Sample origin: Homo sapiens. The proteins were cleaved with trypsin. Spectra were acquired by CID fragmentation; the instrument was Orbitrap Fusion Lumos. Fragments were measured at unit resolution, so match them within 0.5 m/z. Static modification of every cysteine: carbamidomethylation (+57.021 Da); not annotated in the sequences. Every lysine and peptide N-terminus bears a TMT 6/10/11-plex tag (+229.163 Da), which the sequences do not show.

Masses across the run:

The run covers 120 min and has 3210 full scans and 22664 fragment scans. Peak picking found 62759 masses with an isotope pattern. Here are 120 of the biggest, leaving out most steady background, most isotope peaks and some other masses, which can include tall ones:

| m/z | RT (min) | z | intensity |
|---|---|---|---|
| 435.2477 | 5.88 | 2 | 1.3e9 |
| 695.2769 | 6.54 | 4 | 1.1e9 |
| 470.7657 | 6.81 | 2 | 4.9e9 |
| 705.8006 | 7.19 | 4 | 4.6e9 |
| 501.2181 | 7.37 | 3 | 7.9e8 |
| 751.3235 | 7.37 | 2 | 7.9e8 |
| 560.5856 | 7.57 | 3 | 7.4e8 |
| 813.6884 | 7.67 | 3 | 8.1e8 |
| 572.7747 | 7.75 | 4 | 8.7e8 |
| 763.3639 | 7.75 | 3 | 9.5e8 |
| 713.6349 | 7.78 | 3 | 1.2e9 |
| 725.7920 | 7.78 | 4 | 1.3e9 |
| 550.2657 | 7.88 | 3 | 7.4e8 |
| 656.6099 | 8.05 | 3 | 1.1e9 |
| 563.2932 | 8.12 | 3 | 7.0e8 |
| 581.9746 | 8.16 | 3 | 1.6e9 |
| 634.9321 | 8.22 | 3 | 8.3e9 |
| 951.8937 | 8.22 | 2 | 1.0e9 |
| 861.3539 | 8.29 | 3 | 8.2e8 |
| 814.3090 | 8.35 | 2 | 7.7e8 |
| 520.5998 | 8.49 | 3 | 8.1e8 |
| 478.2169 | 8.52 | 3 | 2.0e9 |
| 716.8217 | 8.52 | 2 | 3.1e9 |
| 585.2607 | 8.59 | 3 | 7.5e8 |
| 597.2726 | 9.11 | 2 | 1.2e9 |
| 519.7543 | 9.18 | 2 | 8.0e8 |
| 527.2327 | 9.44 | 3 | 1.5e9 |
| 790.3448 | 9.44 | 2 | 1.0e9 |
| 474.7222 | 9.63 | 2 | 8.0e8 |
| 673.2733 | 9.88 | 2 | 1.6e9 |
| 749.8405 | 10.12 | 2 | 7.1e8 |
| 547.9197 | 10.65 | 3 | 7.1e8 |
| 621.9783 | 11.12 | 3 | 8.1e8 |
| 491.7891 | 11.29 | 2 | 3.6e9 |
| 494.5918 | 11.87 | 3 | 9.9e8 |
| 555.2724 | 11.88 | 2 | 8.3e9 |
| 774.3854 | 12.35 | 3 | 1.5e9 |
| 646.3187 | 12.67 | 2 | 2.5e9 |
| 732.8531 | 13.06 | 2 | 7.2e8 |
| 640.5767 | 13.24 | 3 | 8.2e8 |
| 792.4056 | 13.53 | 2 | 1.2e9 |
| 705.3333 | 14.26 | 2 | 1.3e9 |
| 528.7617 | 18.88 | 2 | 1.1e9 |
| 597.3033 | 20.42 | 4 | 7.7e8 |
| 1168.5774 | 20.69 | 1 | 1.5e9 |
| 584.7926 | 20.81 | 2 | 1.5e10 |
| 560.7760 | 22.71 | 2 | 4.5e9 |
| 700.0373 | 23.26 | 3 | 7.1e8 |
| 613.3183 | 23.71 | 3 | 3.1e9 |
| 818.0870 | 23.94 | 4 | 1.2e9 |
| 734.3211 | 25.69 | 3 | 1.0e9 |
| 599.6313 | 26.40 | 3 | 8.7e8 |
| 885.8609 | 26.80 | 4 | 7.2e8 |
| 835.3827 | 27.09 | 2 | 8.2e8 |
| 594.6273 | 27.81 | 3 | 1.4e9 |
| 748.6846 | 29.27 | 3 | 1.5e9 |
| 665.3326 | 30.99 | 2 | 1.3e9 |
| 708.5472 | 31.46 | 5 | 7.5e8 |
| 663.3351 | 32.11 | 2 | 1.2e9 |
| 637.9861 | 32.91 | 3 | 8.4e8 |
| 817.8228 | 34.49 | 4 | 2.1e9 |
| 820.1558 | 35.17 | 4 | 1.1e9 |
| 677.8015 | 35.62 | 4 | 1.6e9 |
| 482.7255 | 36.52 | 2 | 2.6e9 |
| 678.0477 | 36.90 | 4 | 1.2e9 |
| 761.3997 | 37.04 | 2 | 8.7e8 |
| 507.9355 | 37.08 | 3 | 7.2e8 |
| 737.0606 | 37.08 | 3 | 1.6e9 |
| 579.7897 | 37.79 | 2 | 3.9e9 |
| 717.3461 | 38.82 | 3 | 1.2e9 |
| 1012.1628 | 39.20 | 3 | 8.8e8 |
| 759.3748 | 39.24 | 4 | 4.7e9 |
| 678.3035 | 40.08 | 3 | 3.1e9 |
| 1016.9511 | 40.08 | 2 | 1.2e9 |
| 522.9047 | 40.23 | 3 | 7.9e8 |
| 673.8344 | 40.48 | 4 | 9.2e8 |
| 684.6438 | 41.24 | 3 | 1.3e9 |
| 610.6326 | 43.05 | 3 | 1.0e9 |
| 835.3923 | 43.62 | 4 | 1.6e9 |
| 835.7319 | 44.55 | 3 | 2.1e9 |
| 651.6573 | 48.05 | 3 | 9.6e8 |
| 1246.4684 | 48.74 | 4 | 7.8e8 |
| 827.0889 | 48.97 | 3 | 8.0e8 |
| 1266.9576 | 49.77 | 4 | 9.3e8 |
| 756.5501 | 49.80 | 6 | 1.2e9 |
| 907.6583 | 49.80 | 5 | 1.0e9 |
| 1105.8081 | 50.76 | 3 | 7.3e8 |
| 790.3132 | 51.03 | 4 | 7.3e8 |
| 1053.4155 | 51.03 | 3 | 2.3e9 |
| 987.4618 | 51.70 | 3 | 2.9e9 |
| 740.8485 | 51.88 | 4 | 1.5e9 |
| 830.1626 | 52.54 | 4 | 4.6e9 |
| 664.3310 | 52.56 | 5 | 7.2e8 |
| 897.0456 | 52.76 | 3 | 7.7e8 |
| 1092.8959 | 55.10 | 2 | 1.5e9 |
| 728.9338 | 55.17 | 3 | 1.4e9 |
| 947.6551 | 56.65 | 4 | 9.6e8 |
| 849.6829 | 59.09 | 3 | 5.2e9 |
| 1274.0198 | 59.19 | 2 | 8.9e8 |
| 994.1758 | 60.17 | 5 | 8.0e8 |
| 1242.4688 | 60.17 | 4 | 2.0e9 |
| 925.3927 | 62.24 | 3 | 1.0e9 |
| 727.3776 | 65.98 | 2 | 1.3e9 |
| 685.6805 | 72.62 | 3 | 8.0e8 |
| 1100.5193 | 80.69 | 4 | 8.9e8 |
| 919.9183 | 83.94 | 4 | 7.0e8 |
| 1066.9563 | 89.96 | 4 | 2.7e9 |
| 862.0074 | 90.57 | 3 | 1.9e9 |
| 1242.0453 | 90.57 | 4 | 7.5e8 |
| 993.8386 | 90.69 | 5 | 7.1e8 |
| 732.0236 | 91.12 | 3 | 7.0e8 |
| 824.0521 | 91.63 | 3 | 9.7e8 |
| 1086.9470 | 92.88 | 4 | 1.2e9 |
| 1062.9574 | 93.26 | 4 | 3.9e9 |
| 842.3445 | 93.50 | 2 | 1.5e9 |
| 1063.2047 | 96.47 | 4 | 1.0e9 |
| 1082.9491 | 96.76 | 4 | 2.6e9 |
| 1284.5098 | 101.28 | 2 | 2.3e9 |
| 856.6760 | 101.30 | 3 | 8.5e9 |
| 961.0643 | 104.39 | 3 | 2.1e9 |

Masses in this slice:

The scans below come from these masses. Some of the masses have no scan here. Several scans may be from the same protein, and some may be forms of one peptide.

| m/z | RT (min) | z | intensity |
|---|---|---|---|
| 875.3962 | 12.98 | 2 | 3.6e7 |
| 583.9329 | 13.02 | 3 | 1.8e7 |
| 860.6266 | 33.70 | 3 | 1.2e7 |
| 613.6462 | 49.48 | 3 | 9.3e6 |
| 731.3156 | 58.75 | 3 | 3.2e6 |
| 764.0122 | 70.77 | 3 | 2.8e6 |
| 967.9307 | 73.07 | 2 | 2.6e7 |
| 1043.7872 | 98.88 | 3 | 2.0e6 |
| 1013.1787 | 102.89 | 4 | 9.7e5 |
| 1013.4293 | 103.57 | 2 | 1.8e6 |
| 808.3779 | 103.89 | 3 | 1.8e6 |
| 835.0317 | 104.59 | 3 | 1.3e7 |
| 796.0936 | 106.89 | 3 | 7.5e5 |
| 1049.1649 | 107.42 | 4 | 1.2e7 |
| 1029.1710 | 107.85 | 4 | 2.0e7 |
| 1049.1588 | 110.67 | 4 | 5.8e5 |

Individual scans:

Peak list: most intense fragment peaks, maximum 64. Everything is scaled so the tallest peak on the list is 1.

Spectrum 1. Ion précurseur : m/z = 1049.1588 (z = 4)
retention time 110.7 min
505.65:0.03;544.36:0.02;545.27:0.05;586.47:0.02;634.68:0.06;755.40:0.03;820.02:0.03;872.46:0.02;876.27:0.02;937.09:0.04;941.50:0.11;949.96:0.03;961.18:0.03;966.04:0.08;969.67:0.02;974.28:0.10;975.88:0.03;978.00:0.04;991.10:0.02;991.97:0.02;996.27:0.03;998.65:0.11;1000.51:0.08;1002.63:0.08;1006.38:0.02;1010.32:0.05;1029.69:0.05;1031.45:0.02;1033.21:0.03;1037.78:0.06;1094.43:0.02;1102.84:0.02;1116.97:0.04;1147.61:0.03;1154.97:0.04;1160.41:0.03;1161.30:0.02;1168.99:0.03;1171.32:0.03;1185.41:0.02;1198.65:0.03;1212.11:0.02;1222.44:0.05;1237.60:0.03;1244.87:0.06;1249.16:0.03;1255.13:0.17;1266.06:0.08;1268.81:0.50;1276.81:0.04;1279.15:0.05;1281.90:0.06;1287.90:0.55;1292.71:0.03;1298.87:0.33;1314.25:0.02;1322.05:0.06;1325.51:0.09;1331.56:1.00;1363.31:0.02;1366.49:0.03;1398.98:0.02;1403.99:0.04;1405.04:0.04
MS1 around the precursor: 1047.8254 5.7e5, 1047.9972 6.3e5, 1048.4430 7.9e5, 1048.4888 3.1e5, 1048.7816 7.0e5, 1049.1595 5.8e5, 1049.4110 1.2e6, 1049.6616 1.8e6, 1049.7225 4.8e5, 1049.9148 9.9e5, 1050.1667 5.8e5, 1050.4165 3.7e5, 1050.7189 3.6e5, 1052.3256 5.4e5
Identified fragments: 1279.15 is y22^2 | 545.27 is b3 +SLD | 755.40 is b5 +PL | 1237.60 is b9 | 1366.49 is b10 +E | 1287.90 is b32^3 | 1331.56 is b33^3 +M | 1268.81 is b10-H3PO4 | 1116.97 is b18-H3PO4^2 | 1255.13 is b32-H3PO4^3 | 1298.87 is b21-H3PO4^2 or b33-H3PO4^3 | 1325.51 is b33-H2O^3 or b33-NH3^3
Sequences that fit:
#1 SLDPLGS[Phospho]EEEAEAS[Phospho]EDDS[Phospho]LHLLGGGGRDS[Phospho]EEEMLA | 80%
Source protein: Periodic tryptophan protein 2 homolog (PWP2, Q15269), if the peptide is right

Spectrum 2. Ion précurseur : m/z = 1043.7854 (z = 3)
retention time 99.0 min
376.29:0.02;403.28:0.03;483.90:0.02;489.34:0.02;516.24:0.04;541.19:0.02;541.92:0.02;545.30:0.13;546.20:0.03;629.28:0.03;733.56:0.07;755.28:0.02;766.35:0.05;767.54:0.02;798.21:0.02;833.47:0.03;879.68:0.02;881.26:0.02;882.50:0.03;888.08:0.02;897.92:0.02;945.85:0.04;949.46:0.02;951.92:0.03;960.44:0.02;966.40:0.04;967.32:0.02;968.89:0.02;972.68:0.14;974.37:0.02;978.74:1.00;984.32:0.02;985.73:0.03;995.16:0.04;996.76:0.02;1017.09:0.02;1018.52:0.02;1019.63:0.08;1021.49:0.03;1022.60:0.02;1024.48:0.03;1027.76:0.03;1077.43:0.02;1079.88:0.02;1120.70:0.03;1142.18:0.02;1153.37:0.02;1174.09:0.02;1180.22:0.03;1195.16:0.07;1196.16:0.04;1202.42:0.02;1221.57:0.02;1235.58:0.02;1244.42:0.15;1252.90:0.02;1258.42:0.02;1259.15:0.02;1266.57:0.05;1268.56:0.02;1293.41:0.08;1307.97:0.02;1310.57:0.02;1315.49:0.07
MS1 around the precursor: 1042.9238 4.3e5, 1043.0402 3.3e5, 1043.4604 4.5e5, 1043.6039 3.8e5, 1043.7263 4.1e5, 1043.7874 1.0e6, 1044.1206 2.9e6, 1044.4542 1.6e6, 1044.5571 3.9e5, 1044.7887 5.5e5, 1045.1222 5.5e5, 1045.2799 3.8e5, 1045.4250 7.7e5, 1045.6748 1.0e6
Identified fragments: 403.28 is y5 | 516.24 is y6 +L | 629.28 is y7 +L | 766.35 is y8 +H | 966.40 is y10 +SL | 882.50 is y17^2 | 1244.42 is y23^2 | 1293.41 is y24^2 +P | 545.30 is b3 +SLD | 755.28 is b5 +PL | 733.56 is y15-H3PO4^2 | 833.47 is y17-H3PO4^2 | 897.92 is y18-H3PO4^2 | 1268.56 is b10-H3PO4 | 546.20 is b3 iso1 | 767.54 is y8 iso1 | 967.32 is y10 iso1
Sequences that fit:
#1 SLDPLGS[Phospho]EEEAEAS[Phospho]EDDSLHLLGGGGR | 98%
Source protein: Periodic tryptophan protein 2 homolog (PWP2, Q15269)

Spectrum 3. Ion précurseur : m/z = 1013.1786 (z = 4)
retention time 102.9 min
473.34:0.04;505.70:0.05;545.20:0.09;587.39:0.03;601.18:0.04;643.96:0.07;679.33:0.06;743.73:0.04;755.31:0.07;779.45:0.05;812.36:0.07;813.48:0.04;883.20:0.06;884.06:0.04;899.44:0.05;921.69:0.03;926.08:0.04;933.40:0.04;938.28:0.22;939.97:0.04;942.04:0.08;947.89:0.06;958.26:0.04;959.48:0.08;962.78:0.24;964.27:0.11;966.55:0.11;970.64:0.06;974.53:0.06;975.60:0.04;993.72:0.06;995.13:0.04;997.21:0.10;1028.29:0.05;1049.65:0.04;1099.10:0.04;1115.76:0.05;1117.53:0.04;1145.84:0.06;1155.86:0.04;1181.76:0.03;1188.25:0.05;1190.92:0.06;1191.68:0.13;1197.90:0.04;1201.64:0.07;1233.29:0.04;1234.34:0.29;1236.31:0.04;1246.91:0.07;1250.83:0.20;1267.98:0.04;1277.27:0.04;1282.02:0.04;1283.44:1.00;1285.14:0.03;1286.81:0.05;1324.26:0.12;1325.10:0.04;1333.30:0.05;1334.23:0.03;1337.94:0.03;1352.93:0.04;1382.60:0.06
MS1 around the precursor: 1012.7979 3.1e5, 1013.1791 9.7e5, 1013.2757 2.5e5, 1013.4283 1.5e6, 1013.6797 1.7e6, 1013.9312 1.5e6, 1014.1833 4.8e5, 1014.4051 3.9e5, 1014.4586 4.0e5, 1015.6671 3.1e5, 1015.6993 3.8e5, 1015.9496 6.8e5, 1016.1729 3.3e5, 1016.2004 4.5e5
Identified fragments: 1246.91 is y22^2 | 1382.60 is y25^2 +AEA | 545.20 is b3 +SLD | 755.31 is b5 +PL | 812.36 is b6 +G | 899.44 is b7 +S | 1324.26 is b22^2 | 1234.34 is b32^3 | 1283.44 is b33^3 +M[Oxidation] | 1197.90 is y22-H3PO4^2 | 1250.83 is b33-H3PO4^3 | 813.48 is b6 iso1
Sequences that fit:
#1 SLDPLGSEEEAEAS[Phospho]EDDSLHLLGGGGRDS[Phospho]EEEM[Oxidation]LA | 40%
#2 SLDPLGSEEEAEASEDDS[Phospho]LHLLGGGGRDS[Phospho]EEEM[Oxidation]LA | 30%
#3 SLDPLGSEEEAEAS[Phospho]EDDS[Phospho]LHLLGGGGRDSEEEM[Oxidation]LA | 25%
Too few site-determining ions to place the modification firmly.
Source protein: Periodic tryptophan protein 2 homolog (PWP2, Q15269)

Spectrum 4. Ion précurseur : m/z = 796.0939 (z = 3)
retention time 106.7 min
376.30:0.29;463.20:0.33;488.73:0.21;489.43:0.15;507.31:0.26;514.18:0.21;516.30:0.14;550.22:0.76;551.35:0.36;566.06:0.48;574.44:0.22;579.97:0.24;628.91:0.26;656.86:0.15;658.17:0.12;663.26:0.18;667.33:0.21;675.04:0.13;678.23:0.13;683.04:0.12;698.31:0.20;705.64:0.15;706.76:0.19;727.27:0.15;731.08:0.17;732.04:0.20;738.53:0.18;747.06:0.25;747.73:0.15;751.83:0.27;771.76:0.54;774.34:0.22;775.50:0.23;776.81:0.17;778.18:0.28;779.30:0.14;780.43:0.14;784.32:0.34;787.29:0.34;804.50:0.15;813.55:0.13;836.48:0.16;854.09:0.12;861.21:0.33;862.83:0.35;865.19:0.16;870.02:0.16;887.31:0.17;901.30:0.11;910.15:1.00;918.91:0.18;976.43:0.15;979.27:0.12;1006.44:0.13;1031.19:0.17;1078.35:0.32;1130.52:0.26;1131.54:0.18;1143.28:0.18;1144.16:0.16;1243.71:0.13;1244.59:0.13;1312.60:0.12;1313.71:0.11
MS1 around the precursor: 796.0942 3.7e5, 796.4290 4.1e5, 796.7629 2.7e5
Identified fragments: 376.30 is y1 +K | 463.20 is y2 +S | 550.22 is y3 +S | 663.26 is y4 +I | 976.43 is y7 +PDT | 488.73 is y7^2 | 628.91 is y9^2 +LS[Phospho] | 678.23 is y10^2 +V | 706.76 is y11^2 +G | 774.34 is b6 | 516.30 is b9^2 +ISG | 1130.52 is b10 +V | 566.06 is b10^2 | 1243.71 is b11 +L | 862.83 is b15^2 | 918.91 is b16^2 +I | 1006.44 is b18^2 +SS | 579.97 is y9-H3PO4^2 | 507.31 is b9-H2O^2 | 656.86 is b12-H3PO4^2 | 813.55 is b15-H3PO4^2 | 870.02 is b16-H3PO4^2 | 910.15 is b16-H2O^2 | 705.64 is b12^2 or b13-H3PO4^2 | 551.35 is y3 iso1 | 1131.54 is b10 iso1
Sequences that fit:
#1 PSGGFVISGVLS[Phospho]PDTISSK | 98%
Source protein: Centromere protein C (CENPC, Q03188)

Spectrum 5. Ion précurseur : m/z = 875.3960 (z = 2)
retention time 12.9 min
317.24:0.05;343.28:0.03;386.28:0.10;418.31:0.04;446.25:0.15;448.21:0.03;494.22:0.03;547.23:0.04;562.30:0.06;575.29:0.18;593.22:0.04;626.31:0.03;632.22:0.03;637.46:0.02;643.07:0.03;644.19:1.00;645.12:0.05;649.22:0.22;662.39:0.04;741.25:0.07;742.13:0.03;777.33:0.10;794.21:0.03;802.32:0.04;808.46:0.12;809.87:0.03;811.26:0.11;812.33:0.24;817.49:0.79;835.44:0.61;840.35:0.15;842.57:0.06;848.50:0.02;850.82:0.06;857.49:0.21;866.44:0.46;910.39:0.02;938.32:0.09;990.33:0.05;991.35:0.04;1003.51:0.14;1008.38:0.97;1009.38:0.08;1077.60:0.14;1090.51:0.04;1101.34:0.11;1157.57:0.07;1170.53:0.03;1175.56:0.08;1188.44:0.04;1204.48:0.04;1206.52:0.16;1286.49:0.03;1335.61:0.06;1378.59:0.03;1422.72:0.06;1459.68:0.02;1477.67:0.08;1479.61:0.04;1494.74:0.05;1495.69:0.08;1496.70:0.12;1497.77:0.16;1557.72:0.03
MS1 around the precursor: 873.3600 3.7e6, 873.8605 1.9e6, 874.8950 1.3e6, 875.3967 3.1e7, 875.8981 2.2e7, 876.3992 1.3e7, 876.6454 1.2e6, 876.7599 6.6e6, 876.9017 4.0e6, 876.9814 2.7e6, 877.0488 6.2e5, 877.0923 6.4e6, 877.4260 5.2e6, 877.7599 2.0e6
Identified fragments: 448.21 is y4 | 562.30 is y5 +N | 649.22 is y6 +S | 812.33 is y7 +Y | 1008.38 is y9 +PV | 1175.56 is y10 +S[Phospho] | 317.24 is b1 +S | 446.25 is b2 +E | 575.29 is b3 +E | 938.32 is b6 +S[Phospho]PV | 1101.34 is b7 +Y | 1188.44 is b8 +S | 343.28 is y3-H2O | 632.22 is y6-NH3 | 794.21 is y7-H2O | 990.33 is y9-H2O | 1077.60 is y10-H3PO4 | 1157.57 is y10-H2O | 1206.52 is y11-H3PO4 | 1286.49 is y11-H2O | 1335.61 is y12-H3PO4 | 644.19 is b4-H3PO4 | 741.25 is b5-H3PO4 | 840.35 is b6-H3PO4 | 1003.51 is b7-H3PO4 | 1090.51 is b8-H3PO4 | 1170.53 is b8-H2O | 1204.48 is b9-H3PO4 | 1378.59 is b11-H3PO4 | 1477.67 is b12-H3PO4 | 1557.72 is b12-H2O | 418.31 is a2 | 547.23 is a3 | 811.26 is a5 | 910.39 is a6 | 866.44 is precursor-H2O^2 | 645.12 is b4-H3PO4 iso1 | 1009.38 is y9 iso1
Sequences that fit:
#1 SEES[Phospho]PVYSNSSVR | 99%
Source protein: Centromere protein C (CENPC, Q03188)

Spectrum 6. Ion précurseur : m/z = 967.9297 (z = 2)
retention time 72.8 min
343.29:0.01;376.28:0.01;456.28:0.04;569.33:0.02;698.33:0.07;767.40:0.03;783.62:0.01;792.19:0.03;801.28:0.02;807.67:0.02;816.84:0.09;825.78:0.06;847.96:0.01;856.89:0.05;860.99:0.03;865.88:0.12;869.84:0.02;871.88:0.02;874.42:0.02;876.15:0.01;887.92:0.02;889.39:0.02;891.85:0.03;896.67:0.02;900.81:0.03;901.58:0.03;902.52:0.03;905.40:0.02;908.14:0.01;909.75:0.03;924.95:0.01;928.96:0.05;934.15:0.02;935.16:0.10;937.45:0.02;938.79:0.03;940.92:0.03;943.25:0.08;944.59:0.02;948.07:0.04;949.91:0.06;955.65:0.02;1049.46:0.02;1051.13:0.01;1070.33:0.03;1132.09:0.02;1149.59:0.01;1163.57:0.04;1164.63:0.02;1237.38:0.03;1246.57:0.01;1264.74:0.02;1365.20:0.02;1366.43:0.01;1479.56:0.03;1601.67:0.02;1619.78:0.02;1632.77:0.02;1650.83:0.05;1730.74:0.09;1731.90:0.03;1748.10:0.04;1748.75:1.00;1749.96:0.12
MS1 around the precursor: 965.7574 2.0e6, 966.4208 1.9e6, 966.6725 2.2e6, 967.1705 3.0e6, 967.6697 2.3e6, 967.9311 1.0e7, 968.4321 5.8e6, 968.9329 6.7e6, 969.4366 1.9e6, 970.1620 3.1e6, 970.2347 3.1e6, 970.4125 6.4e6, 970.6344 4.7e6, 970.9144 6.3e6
Identified fragments: 1070.33 is y10 | 1237.38 is y11 +S[Phospho] | 1479.56 is y13 +IE | 456.28 is b2 +LI | 569.33 is b3 +I | 698.33 is b4 +E | 1163.57 is b8 | 1619.78 is b12 | 1748.75 is b13 +E | 767.40 is b5-H3PO4 | 1246.57 is b9-H2O | 1601.67 is b12-H2O | 1650.83 is b13-H3PO4 | 1730.74 is b13-H2O | 1164.63 is b8 iso1 | 1731.90 is b13-H2O iso1
Sequences that fit:
#1 LIIES[Phospho]PSNTS[Phospho]STEPA | 40%
#2 LIIES[Phospho]PSNTSS[Phospho]TEPA | 35%
#3 LIIES[Phospho]PSNT[Phospho]SSTEPA | 10%
#4 LIIES[Phospho]PSNTSST[Phospho]EPA | 5%
Too few site-determining ions to place the modification firmly.
Source protein: Coilin (COIL, P38432)

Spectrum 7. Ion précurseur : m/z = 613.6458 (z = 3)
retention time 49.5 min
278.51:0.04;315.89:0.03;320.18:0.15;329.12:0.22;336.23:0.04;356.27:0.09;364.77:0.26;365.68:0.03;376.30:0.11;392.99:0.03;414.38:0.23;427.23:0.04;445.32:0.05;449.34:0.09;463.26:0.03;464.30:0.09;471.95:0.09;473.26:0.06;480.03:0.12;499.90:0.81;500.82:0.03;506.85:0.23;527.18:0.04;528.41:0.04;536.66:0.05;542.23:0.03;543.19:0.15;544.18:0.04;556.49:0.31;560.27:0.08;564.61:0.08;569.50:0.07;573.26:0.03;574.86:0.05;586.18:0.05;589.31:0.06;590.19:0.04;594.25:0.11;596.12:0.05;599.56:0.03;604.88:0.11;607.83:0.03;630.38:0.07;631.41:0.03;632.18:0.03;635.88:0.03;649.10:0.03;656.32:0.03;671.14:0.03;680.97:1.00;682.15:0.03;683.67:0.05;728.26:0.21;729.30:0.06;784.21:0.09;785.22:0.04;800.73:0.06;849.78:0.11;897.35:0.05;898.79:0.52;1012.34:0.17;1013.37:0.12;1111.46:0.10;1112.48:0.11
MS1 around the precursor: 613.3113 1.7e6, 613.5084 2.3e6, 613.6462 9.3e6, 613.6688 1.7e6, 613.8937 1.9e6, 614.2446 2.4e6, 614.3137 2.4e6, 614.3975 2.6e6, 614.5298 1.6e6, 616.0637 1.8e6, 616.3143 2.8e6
Identified fragments: 376.30 is y1 +K | 543.19 is y2 +S[Phospho] | 671.14 is y3 +Q | 728.26 is y4 +G | 364.77 is y4^2 | 414.38 is y5^2 +V | 471.95 is y6^2 +D | 527.18 is b3 +PAE | 656.32 is b4 +E | 784.21 is b5 +Q | 897.35 is b6 +L | 449.34 is b6^2 | 1012.34 is b7 +D | 506.85 is b7^2 | 1111.46 is b8 +V | 556.49 is b8^2 | 445.32 is y2-H3PO4 | 573.26 is y3-H3PO4 | 630.38 is y4-H3PO4 | 544.18 is y2 iso1 | 631.41 is y4-H3PO4 iso1 | 785.22 is b5 iso1 | 1013.37 is b7 iso1
Sequences that fit:
#1 PAEEQLDVGQS[Phospho]K | 99%
Source protein: Centromere protein C (CENPC, Q03188)

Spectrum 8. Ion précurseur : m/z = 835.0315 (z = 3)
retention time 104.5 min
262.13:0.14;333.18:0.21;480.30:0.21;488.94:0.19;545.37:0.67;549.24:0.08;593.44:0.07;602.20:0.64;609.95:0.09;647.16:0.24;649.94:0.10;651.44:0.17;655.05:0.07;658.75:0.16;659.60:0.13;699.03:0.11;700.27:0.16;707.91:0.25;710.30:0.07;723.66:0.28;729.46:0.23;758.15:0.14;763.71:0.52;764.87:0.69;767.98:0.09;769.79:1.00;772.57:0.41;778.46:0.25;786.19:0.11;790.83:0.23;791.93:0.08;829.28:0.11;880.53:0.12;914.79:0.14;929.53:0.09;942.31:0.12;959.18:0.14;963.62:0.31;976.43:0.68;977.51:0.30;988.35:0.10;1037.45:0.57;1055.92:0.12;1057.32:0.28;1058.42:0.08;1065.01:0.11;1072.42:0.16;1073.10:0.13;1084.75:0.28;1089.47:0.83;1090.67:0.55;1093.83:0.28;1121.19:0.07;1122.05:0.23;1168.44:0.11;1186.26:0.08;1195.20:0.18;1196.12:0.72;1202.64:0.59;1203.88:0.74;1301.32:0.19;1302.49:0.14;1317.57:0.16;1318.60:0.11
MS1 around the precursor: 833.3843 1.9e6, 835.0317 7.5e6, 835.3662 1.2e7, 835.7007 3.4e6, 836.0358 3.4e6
Identified fragments: 262.13 is y2 +SR | 333.18 is y3 +A | 647.16 is y5 +S[Phospho]F | 1057.32 is y8 +S[Phospho]DQ | 1186.26 is y9 +E | 593.44 is y9^2 | 1301.32 is y10 +D | 651.44 is y10^2 | 707.91 is y11^2 +I | 700.27 is b4 | 976.43 is b6 +EF | 1089.47 is b7 +I | 1202.64 is b8 +I | 1317.57 is b9 +D | 723.66 is b10^2 +E | 1121.19 is b16^2 | 549.24 is y5-H3PO4 | 602.20 is y10-H3PO4^2 | 963.62 is b14-H3PO4^2 | 1037.45 is b15-H3PO4^2 | 480.30 is y4 or y8-H3PO4^2 | 758.15 is y6-NH3 or b11-H3PO4^2 | 977.51 is b6 iso1 | 1058.42 is y8 iso1 | 1302.49 is y10 iso1 | 1318.60 is b9 iso1
Sequences that fit:
#1 LIEDEFIIDES[Phospho]DQS[Phospho]FASR | 98%
Source protein: Centromere protein C (CENPC, Q03188)

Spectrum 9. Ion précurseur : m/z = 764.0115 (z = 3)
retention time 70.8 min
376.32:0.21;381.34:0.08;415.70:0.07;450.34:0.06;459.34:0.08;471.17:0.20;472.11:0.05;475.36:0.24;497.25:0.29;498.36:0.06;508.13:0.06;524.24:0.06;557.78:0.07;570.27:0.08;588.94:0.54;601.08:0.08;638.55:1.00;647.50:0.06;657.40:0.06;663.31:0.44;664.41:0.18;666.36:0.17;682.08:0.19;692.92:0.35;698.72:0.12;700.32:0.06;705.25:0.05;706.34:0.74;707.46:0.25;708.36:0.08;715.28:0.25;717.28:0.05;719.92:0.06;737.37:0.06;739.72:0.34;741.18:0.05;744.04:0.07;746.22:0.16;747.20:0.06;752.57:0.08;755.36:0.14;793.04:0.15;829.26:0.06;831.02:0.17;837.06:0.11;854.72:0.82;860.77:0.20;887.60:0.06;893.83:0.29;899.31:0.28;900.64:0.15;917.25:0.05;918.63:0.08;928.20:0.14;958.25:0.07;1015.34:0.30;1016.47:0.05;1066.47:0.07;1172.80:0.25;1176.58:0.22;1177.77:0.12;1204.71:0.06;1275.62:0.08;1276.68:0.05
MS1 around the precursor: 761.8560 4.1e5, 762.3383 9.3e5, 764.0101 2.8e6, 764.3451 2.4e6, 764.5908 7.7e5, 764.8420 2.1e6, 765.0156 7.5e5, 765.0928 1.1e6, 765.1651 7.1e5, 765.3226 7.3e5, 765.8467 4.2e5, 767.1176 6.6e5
Identified fragments: 497.25 is y4 | 381.34 is y6^2 +PS[Phospho] | 928.20 is y7 +S[Phospho] | 1015.34 is y8 +S | 508.13 is y8^2 | 557.78 is y9^2 +V | 793.04 is y13^2 | 706.34 is b4 | 918.63 is b6 +PD | 1176.58 is b8 +EE | 588.94 is b8^2 | 1275.62 is b9 +V | 638.55 is b9^2 | 682.08 is b10^2 +S | 663.31 is y6-H3PO4 | 415.70 is y7-H3PO4^2 | 459.34 is y8-H3PO4^2 | 498.36 is y4 iso1 | 664.41 is y6-H3PO4 iso1 | 707.46 is b4 iso1 | 1177.77 is b8 iso1 | 1276.68 is b9 iso1
Sequences that fit:
#1 ISYIPDEEVSS[Phospho]PS[Phospho]PPQR | 98%
Source protein: Insulin-like growth factor 2 mRNA-binding protein 2 (IGF2BP2, Q9Y6M1)

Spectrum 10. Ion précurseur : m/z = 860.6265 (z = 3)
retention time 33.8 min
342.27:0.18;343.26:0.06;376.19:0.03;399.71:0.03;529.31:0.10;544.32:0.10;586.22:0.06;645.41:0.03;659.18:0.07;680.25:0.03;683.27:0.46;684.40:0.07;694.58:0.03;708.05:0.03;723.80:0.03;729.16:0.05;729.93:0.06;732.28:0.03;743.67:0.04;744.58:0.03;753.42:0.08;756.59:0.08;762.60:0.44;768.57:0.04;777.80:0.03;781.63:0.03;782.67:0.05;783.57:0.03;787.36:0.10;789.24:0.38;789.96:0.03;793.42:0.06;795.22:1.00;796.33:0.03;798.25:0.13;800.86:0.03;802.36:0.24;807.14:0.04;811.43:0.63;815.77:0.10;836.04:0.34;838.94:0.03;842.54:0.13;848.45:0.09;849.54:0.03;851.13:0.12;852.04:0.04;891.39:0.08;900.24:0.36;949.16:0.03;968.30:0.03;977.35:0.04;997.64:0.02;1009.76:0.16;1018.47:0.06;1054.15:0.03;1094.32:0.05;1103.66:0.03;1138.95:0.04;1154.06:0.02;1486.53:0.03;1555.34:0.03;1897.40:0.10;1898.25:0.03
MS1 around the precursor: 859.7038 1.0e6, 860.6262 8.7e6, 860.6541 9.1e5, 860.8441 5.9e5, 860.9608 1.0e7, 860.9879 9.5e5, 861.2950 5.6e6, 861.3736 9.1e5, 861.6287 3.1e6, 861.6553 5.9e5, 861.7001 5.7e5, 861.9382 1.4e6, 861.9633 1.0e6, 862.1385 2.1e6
Identified fragments: 529.31 is y5 | 586.22 is y6 +G | 683.27 is y7 +P | 342.27 is y7^2 | 798.25 is y8 +D | 399.71 is y8^2 | 1094.32 is y10 +S[Phospho]E | 781.63 is y14^2 | 1018.47 is b6 | 1486.53 is b10 | 743.67 is b10^2 | 1897.40 is b13 +S[Phospho]ED | 997.64 is b14^2 +P | 1138.95 is b18^2 | 1555.34 is b11-H3PO4 | 842.54 is b12-H3PO4^2 | 900.24 is b13-H3PO4^2 | 977.35 is b15-H3PO4^2 | 684.40 is y7 iso1 | 1898.25 is b13 iso1
Sequences that fit:
#1 LPS[Phospho]DT[Phospho]DDS[Phospho]DAS[Phospho]EDPGPGAER | 95%
Source protein: 18S rRNA aminocarboxypropyltransferase (TSR3, Q9UJK0)

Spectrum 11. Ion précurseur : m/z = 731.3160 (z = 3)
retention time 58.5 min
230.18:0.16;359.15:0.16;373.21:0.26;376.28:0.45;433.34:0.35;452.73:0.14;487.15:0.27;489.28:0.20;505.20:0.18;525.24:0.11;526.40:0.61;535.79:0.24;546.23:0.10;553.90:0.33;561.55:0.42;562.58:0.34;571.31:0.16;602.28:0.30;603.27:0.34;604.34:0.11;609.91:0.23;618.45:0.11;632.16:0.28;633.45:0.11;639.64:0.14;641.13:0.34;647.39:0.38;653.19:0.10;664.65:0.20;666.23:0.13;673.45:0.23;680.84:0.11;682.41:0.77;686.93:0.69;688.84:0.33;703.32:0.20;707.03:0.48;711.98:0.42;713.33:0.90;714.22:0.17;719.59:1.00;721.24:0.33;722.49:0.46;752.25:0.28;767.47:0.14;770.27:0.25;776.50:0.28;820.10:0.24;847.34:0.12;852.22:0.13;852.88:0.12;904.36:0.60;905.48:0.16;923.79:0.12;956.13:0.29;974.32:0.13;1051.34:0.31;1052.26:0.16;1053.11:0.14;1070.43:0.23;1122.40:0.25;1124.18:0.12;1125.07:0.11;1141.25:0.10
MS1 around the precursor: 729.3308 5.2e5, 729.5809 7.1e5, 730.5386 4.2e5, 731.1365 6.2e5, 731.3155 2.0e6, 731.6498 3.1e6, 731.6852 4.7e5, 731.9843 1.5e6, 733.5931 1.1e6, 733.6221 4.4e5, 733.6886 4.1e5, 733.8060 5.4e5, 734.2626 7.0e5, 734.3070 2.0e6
Identified fragments: 373.21 is y3 +PTR | 553.90 is y4 +T[Phospho] | 641.13 is y5 +S | 770.27 is y6 +E | 956.13 is y8 +GE | 1070.43 is y9 +N | 535.79 is y9^2 | 1141.25 is y10 +A | 571.31 is y10^2 | 673.45 is y12^2 +GF | 359.15 is b1 +E | 603.27 is b3 +PF | 847.34 is b5 +ED | 904.36 is b6 +G | 1051.34 is b7 +F | 1122.40 is b8 +A | 561.55 is b8^2 | 647.39 is b10^2 +NG | 711.98 is b11^2 +E | 776.50 is b12^2 +E | 752.25 is y6-H2O | 609.91 is b9-H2O^2 | 820.10 is b13^2 or y15-H3PO4^2 | 604.34 is b3 iso1 | 905.48 is b6 iso1 | 1052.26 is b7 iso1
Sequences that fit:
#1 EPFEDGFANGEEST[Phospho]PTR | 85%
#2 EPFEDGFANGEES[Phospho]TPTR | 10%
Too few site-determining ions to place the modification firmly.
Source protein: Solute carrier family 12 member 2 (SLC12A2, P55011)

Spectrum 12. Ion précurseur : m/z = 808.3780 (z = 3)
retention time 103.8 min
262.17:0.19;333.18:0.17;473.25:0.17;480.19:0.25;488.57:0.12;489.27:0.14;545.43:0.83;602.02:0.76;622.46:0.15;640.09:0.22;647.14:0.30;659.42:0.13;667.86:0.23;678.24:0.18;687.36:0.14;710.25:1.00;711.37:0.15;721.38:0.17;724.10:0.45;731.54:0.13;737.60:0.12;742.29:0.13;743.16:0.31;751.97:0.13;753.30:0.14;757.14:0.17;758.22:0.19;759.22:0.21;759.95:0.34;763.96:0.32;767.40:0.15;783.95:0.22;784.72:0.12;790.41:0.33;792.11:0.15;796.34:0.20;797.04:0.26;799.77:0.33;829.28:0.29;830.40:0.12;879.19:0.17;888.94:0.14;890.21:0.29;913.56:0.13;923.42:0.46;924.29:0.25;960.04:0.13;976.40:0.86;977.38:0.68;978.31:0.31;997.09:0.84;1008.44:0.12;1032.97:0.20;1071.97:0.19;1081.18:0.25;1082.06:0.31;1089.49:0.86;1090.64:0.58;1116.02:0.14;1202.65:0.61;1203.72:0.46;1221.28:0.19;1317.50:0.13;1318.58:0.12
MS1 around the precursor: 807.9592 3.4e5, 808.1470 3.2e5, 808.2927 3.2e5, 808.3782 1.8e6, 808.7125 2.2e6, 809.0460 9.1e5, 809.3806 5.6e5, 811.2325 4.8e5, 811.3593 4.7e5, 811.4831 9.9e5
Against scan 8, this peptide measures about 79.96 Da lighter. Recurring here: scan 8's b6, b7, b8, y2, y3 and y5. Shifted by that mass, divided by the ion's charge: that scan's y10 to 1221.28, y11^2 to 667.86.
Identified fragments: 262.17 is y2 +SR | 333.18 is y3 +A | 480.19 is y4 +F | 647.14 is y5 +S[Phospho] | 890.21 is y7 +DQ | 489.27 is y8^2 +S | 1221.28 is y10 +DE | 667.86 is y11^2 +I | 829.28 is b5 | 976.40 is b6 +F | 1089.49 is b7 +I | 1202.65 is b8 +I | 659.42 is b9^2 +D | 767.40 is b11^2 +ES | 888.94 is b13^2 +DQ | 879.19 is y8-H3PO4 | 923.42 is b14-H3PO4^2 | 997.09 is b15-H3PO4^2 | 1116.02 is b17-H2O^2 | 724.10 is b10^2 or y12^2 | 758.22 is y6-NH3 or b11-H2O^2 | 830.40 is b5 iso1 | 977.38 is b6 iso1 | 1090.64 is b7 iso1 | 1203.72 is b8 iso1
Sequences that fit:
#1 LIEDEFIIDESDQS[Phospho]FASR | 99%
Source protein: Centromere protein C (CENPC, Q03188)

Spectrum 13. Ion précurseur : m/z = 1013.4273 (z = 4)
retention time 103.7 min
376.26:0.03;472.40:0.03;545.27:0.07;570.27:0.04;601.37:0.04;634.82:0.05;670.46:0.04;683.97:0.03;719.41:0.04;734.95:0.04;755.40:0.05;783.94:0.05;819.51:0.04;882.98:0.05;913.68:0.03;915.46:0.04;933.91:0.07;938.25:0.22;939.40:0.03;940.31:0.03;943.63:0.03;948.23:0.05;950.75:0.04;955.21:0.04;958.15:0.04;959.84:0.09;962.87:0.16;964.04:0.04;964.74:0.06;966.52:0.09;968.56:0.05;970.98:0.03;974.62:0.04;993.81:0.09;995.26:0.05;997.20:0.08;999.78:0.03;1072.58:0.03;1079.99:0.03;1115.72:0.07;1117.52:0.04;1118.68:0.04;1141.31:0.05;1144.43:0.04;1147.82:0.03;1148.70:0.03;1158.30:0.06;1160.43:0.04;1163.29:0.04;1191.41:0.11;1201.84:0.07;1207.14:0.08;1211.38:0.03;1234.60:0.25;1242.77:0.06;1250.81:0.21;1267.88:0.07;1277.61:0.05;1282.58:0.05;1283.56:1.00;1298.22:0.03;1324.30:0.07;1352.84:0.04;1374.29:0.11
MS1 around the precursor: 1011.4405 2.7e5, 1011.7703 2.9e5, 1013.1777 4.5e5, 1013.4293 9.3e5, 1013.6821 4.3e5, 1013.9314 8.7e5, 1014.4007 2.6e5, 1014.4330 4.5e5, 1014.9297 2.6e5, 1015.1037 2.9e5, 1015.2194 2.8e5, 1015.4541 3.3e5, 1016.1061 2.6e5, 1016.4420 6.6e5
Identified fragments: 1207.14 is y22^2 | 545.27 is b3 +SLD | 755.40 is b5 +PL | 1283.56 is b33^3 | 993.81 is b17-H3PO4^2 | 1191.41 is y11-H2O or b31^3 | 1250.81 is b20^2 or b33-H3PO4^3
Sequences that fit:
#1 SLDPLGS[Phospho]EEEAEASEDDS[Phospho]LHLLGGGGRDSEEEM[Oxidation]LA via the M+1 peak | 40%
#2 SLDPLGS[Phospho]EEEAEASEDDSLHLLGGGGRDS[Phospho]EEEM[Oxidation]LA via the M+1 peak | 25%
#3 SLDPLGS[Phospho]EEEAEAS[Phospho]EDDSLHLLGGGGRDSEEEM[Oxidation]LA via the M+1 peak | 20%
Too few site-determining ions to place the modification firmly.
Source protein: Periodic tryptophan protein 2 homolog (PWP2, Q15269)

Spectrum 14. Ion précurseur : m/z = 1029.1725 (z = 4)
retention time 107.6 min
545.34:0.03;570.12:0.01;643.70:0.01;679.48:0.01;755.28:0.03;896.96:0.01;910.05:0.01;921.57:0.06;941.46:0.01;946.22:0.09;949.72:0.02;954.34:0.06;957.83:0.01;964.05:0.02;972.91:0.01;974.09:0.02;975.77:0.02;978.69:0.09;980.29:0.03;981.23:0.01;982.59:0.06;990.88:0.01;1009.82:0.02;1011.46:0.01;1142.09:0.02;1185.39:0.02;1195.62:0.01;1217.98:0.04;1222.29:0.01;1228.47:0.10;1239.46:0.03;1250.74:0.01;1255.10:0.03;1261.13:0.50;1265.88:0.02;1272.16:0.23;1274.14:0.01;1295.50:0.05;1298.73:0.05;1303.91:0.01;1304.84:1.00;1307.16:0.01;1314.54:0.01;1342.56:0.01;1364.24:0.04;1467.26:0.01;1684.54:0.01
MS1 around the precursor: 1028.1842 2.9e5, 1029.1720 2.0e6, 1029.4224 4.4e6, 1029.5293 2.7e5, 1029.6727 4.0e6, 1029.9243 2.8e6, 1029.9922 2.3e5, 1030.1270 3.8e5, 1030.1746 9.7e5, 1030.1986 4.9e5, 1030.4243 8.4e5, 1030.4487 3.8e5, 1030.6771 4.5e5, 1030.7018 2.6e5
Identified fragments: 545.34 is b3 +SLD | 755.28 is b5 +PL | 1364.24 is b22^2 | 1217.98 is b31^3 | 1261.13 is b32^3 +E | 1304.84 is b33^3 +M | 1265.88 is y23-H3PO4^2 | 1185.39 is b31-H3PO4^3 | 1228.47 is b32-H3PO4^3 | 1272.16 is b33-H3PO4^3
Sequences that fit:
#1 SLDPLGSEEEAEAS[Phospho]EDDS[Phospho]LHLLGGGGRDS[Phospho]EEEMLA | 35%
#2 SLDPLGS[Phospho]EEEAEAS[Phospho]EDDS[Phospho]LHLLGGGGRDSEEEMLA | 15%
#3 SLDPLGS[Phospho]EEEAEAS[Phospho]EDDSLHLLGGGGRDS[Phospho]EEEMLA | 10%
#4 SLDPLGS[Phospho]EEEAEASEDDS[Phospho]LHLLGGGGRDS[Phospho]EEEMLA | 10%
Too few site-determining ions to place the modification firmly.
Source protein: Periodic tryptophan protein 2 homolog (PWP2, Q15269), if the peptide is right

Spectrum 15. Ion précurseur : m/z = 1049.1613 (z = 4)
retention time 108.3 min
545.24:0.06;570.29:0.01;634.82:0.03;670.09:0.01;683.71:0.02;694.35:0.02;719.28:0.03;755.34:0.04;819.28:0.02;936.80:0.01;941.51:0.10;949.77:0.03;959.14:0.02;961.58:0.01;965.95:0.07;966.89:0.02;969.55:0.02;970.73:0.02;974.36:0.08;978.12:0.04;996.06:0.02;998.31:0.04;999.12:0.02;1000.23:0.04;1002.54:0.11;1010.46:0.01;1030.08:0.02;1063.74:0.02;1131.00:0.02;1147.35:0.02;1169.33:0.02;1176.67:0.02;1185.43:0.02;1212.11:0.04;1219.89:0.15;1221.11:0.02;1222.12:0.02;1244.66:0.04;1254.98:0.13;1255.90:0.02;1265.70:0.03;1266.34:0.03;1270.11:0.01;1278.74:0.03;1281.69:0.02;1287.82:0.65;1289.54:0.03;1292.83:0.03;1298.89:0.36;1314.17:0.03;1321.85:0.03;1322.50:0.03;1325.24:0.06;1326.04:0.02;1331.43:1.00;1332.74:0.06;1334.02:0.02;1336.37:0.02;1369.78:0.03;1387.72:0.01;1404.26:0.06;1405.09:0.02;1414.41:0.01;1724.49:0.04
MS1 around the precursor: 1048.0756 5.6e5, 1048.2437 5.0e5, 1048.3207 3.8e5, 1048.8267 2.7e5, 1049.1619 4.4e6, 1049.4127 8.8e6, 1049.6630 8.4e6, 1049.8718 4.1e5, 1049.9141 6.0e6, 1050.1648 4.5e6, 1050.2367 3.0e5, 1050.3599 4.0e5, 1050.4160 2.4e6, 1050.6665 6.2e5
Identified fragments: 545.24 is b3 +SLD | 755.34 is b5 +PL | 1404.26 is b22^2 | 1287.82 is b32^3 | 1331.43 is b33^3 +M | 1289.54 is y13-H3PO4 | 1265.70 is y23-H3PO4^2 | 1254.98 is b32-H3PO4^3 | 1298.89 is b21-H3PO4^2 or b33-H3PO4^3
Sequences that fit:
#1 SLDPLGS[Phospho]EEEAEAS[Phospho]EDDS[Phospho]LHLLGGGGRDS[Phospho]EEEMLA | 80%
Source protein: Periodic tryptophan protein 2 homolog (PWP2, Q15269), if the peptide is right

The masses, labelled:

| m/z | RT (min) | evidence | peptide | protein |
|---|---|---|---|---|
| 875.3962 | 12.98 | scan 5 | SEES[Phospho]PVYSNSSVR | CENPC |
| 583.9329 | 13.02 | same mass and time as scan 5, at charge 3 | SEES[Phospho]PVYSNSSVR | CENPC |
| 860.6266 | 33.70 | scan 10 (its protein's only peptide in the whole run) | LPS[Phospho]DT[Phospho]DDS[Phospho]DAS[Phospho]EDPGPGAER | TSR3 (rests on one peptide) |
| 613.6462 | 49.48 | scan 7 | PAEEQLDVGQS[Phospho]K | CENPC |
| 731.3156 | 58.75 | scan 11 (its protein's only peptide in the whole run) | EPFEDGFANGEEST[Phospho]PTR (site uncertain) | SLC12A2 (rests on one peptide) |
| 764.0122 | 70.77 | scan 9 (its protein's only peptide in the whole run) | ISYIPDEEVSS[Phospho]PS[Phospho]PPQR | IGF2BP2 (rests on one peptide) |
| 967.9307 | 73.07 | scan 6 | LIIES[Phospho]PSNTS[Phospho]STEPA (site uncertain) | COIL |
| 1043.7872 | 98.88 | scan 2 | SLDPLGS[Phospho]EEEAEAS[Phospho]EDDSLHLLGGGGR | PWP2 |
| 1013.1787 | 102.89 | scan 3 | SLDPLGSEEEAEAS[Phospho]EDDSLHLLGGGGRDS[Phospho]EEEM[Oxidation]LA (site uncertain) | PWP2 |
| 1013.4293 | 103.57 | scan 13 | SLDPLGS[Phospho]EEEAEASEDDS[Phospho]LHLLGGGGRDSEEEM[Oxidation]LA via the M+1 peak (site uncertain) | PWP2 |
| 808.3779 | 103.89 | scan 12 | LIEDEFIIDESDQS[Phospho]FASR | CENPC |
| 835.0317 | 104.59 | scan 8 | LIEDEFIIDES[Phospho]DQS[Phospho]FASR | CENPC |
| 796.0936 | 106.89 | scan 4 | PSGGFVISGVLS[Phospho]PDTISSK | CENPC |
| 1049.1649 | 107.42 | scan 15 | SLDPLGS[Phospho]EEEAEAS[Phospho]EDDS[Phospho]LHLLGGGGRDS[Phospho]EEEMLA (uncertain) | PWP2, if the peptide is right |
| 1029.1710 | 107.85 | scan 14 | SLDPLGSEEEAEAS[Phospho]EDDS[Phospho]LHLLGGGGRDS[Phospho]EEEMLA (only a guess) | PWP2, if the peptide is right |
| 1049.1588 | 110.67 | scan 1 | SLDPLGS[Phospho]EEEAEAS[Phospho]EDDS[Phospho]LHLLGGGGRDS[Phospho]EEEMLA (uncertain) | PWP2, if the peptide is right |

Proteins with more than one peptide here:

- Scans 2, 3 and 13: 2 peptides of Periodic tryptophan protein 2 homolog (PWP2, Q15269). These scans cover residues 885-919 of its 919 residues. Scans 1, 14 and 15 may belong here too.
- Scans 4, 5, 7, 8 and 12: 4 peptides of Centromere protein C (CENPC, Q03188). These scans cover residues 298-315, 429-440, 535-547 and 762-780 of its 943 residues.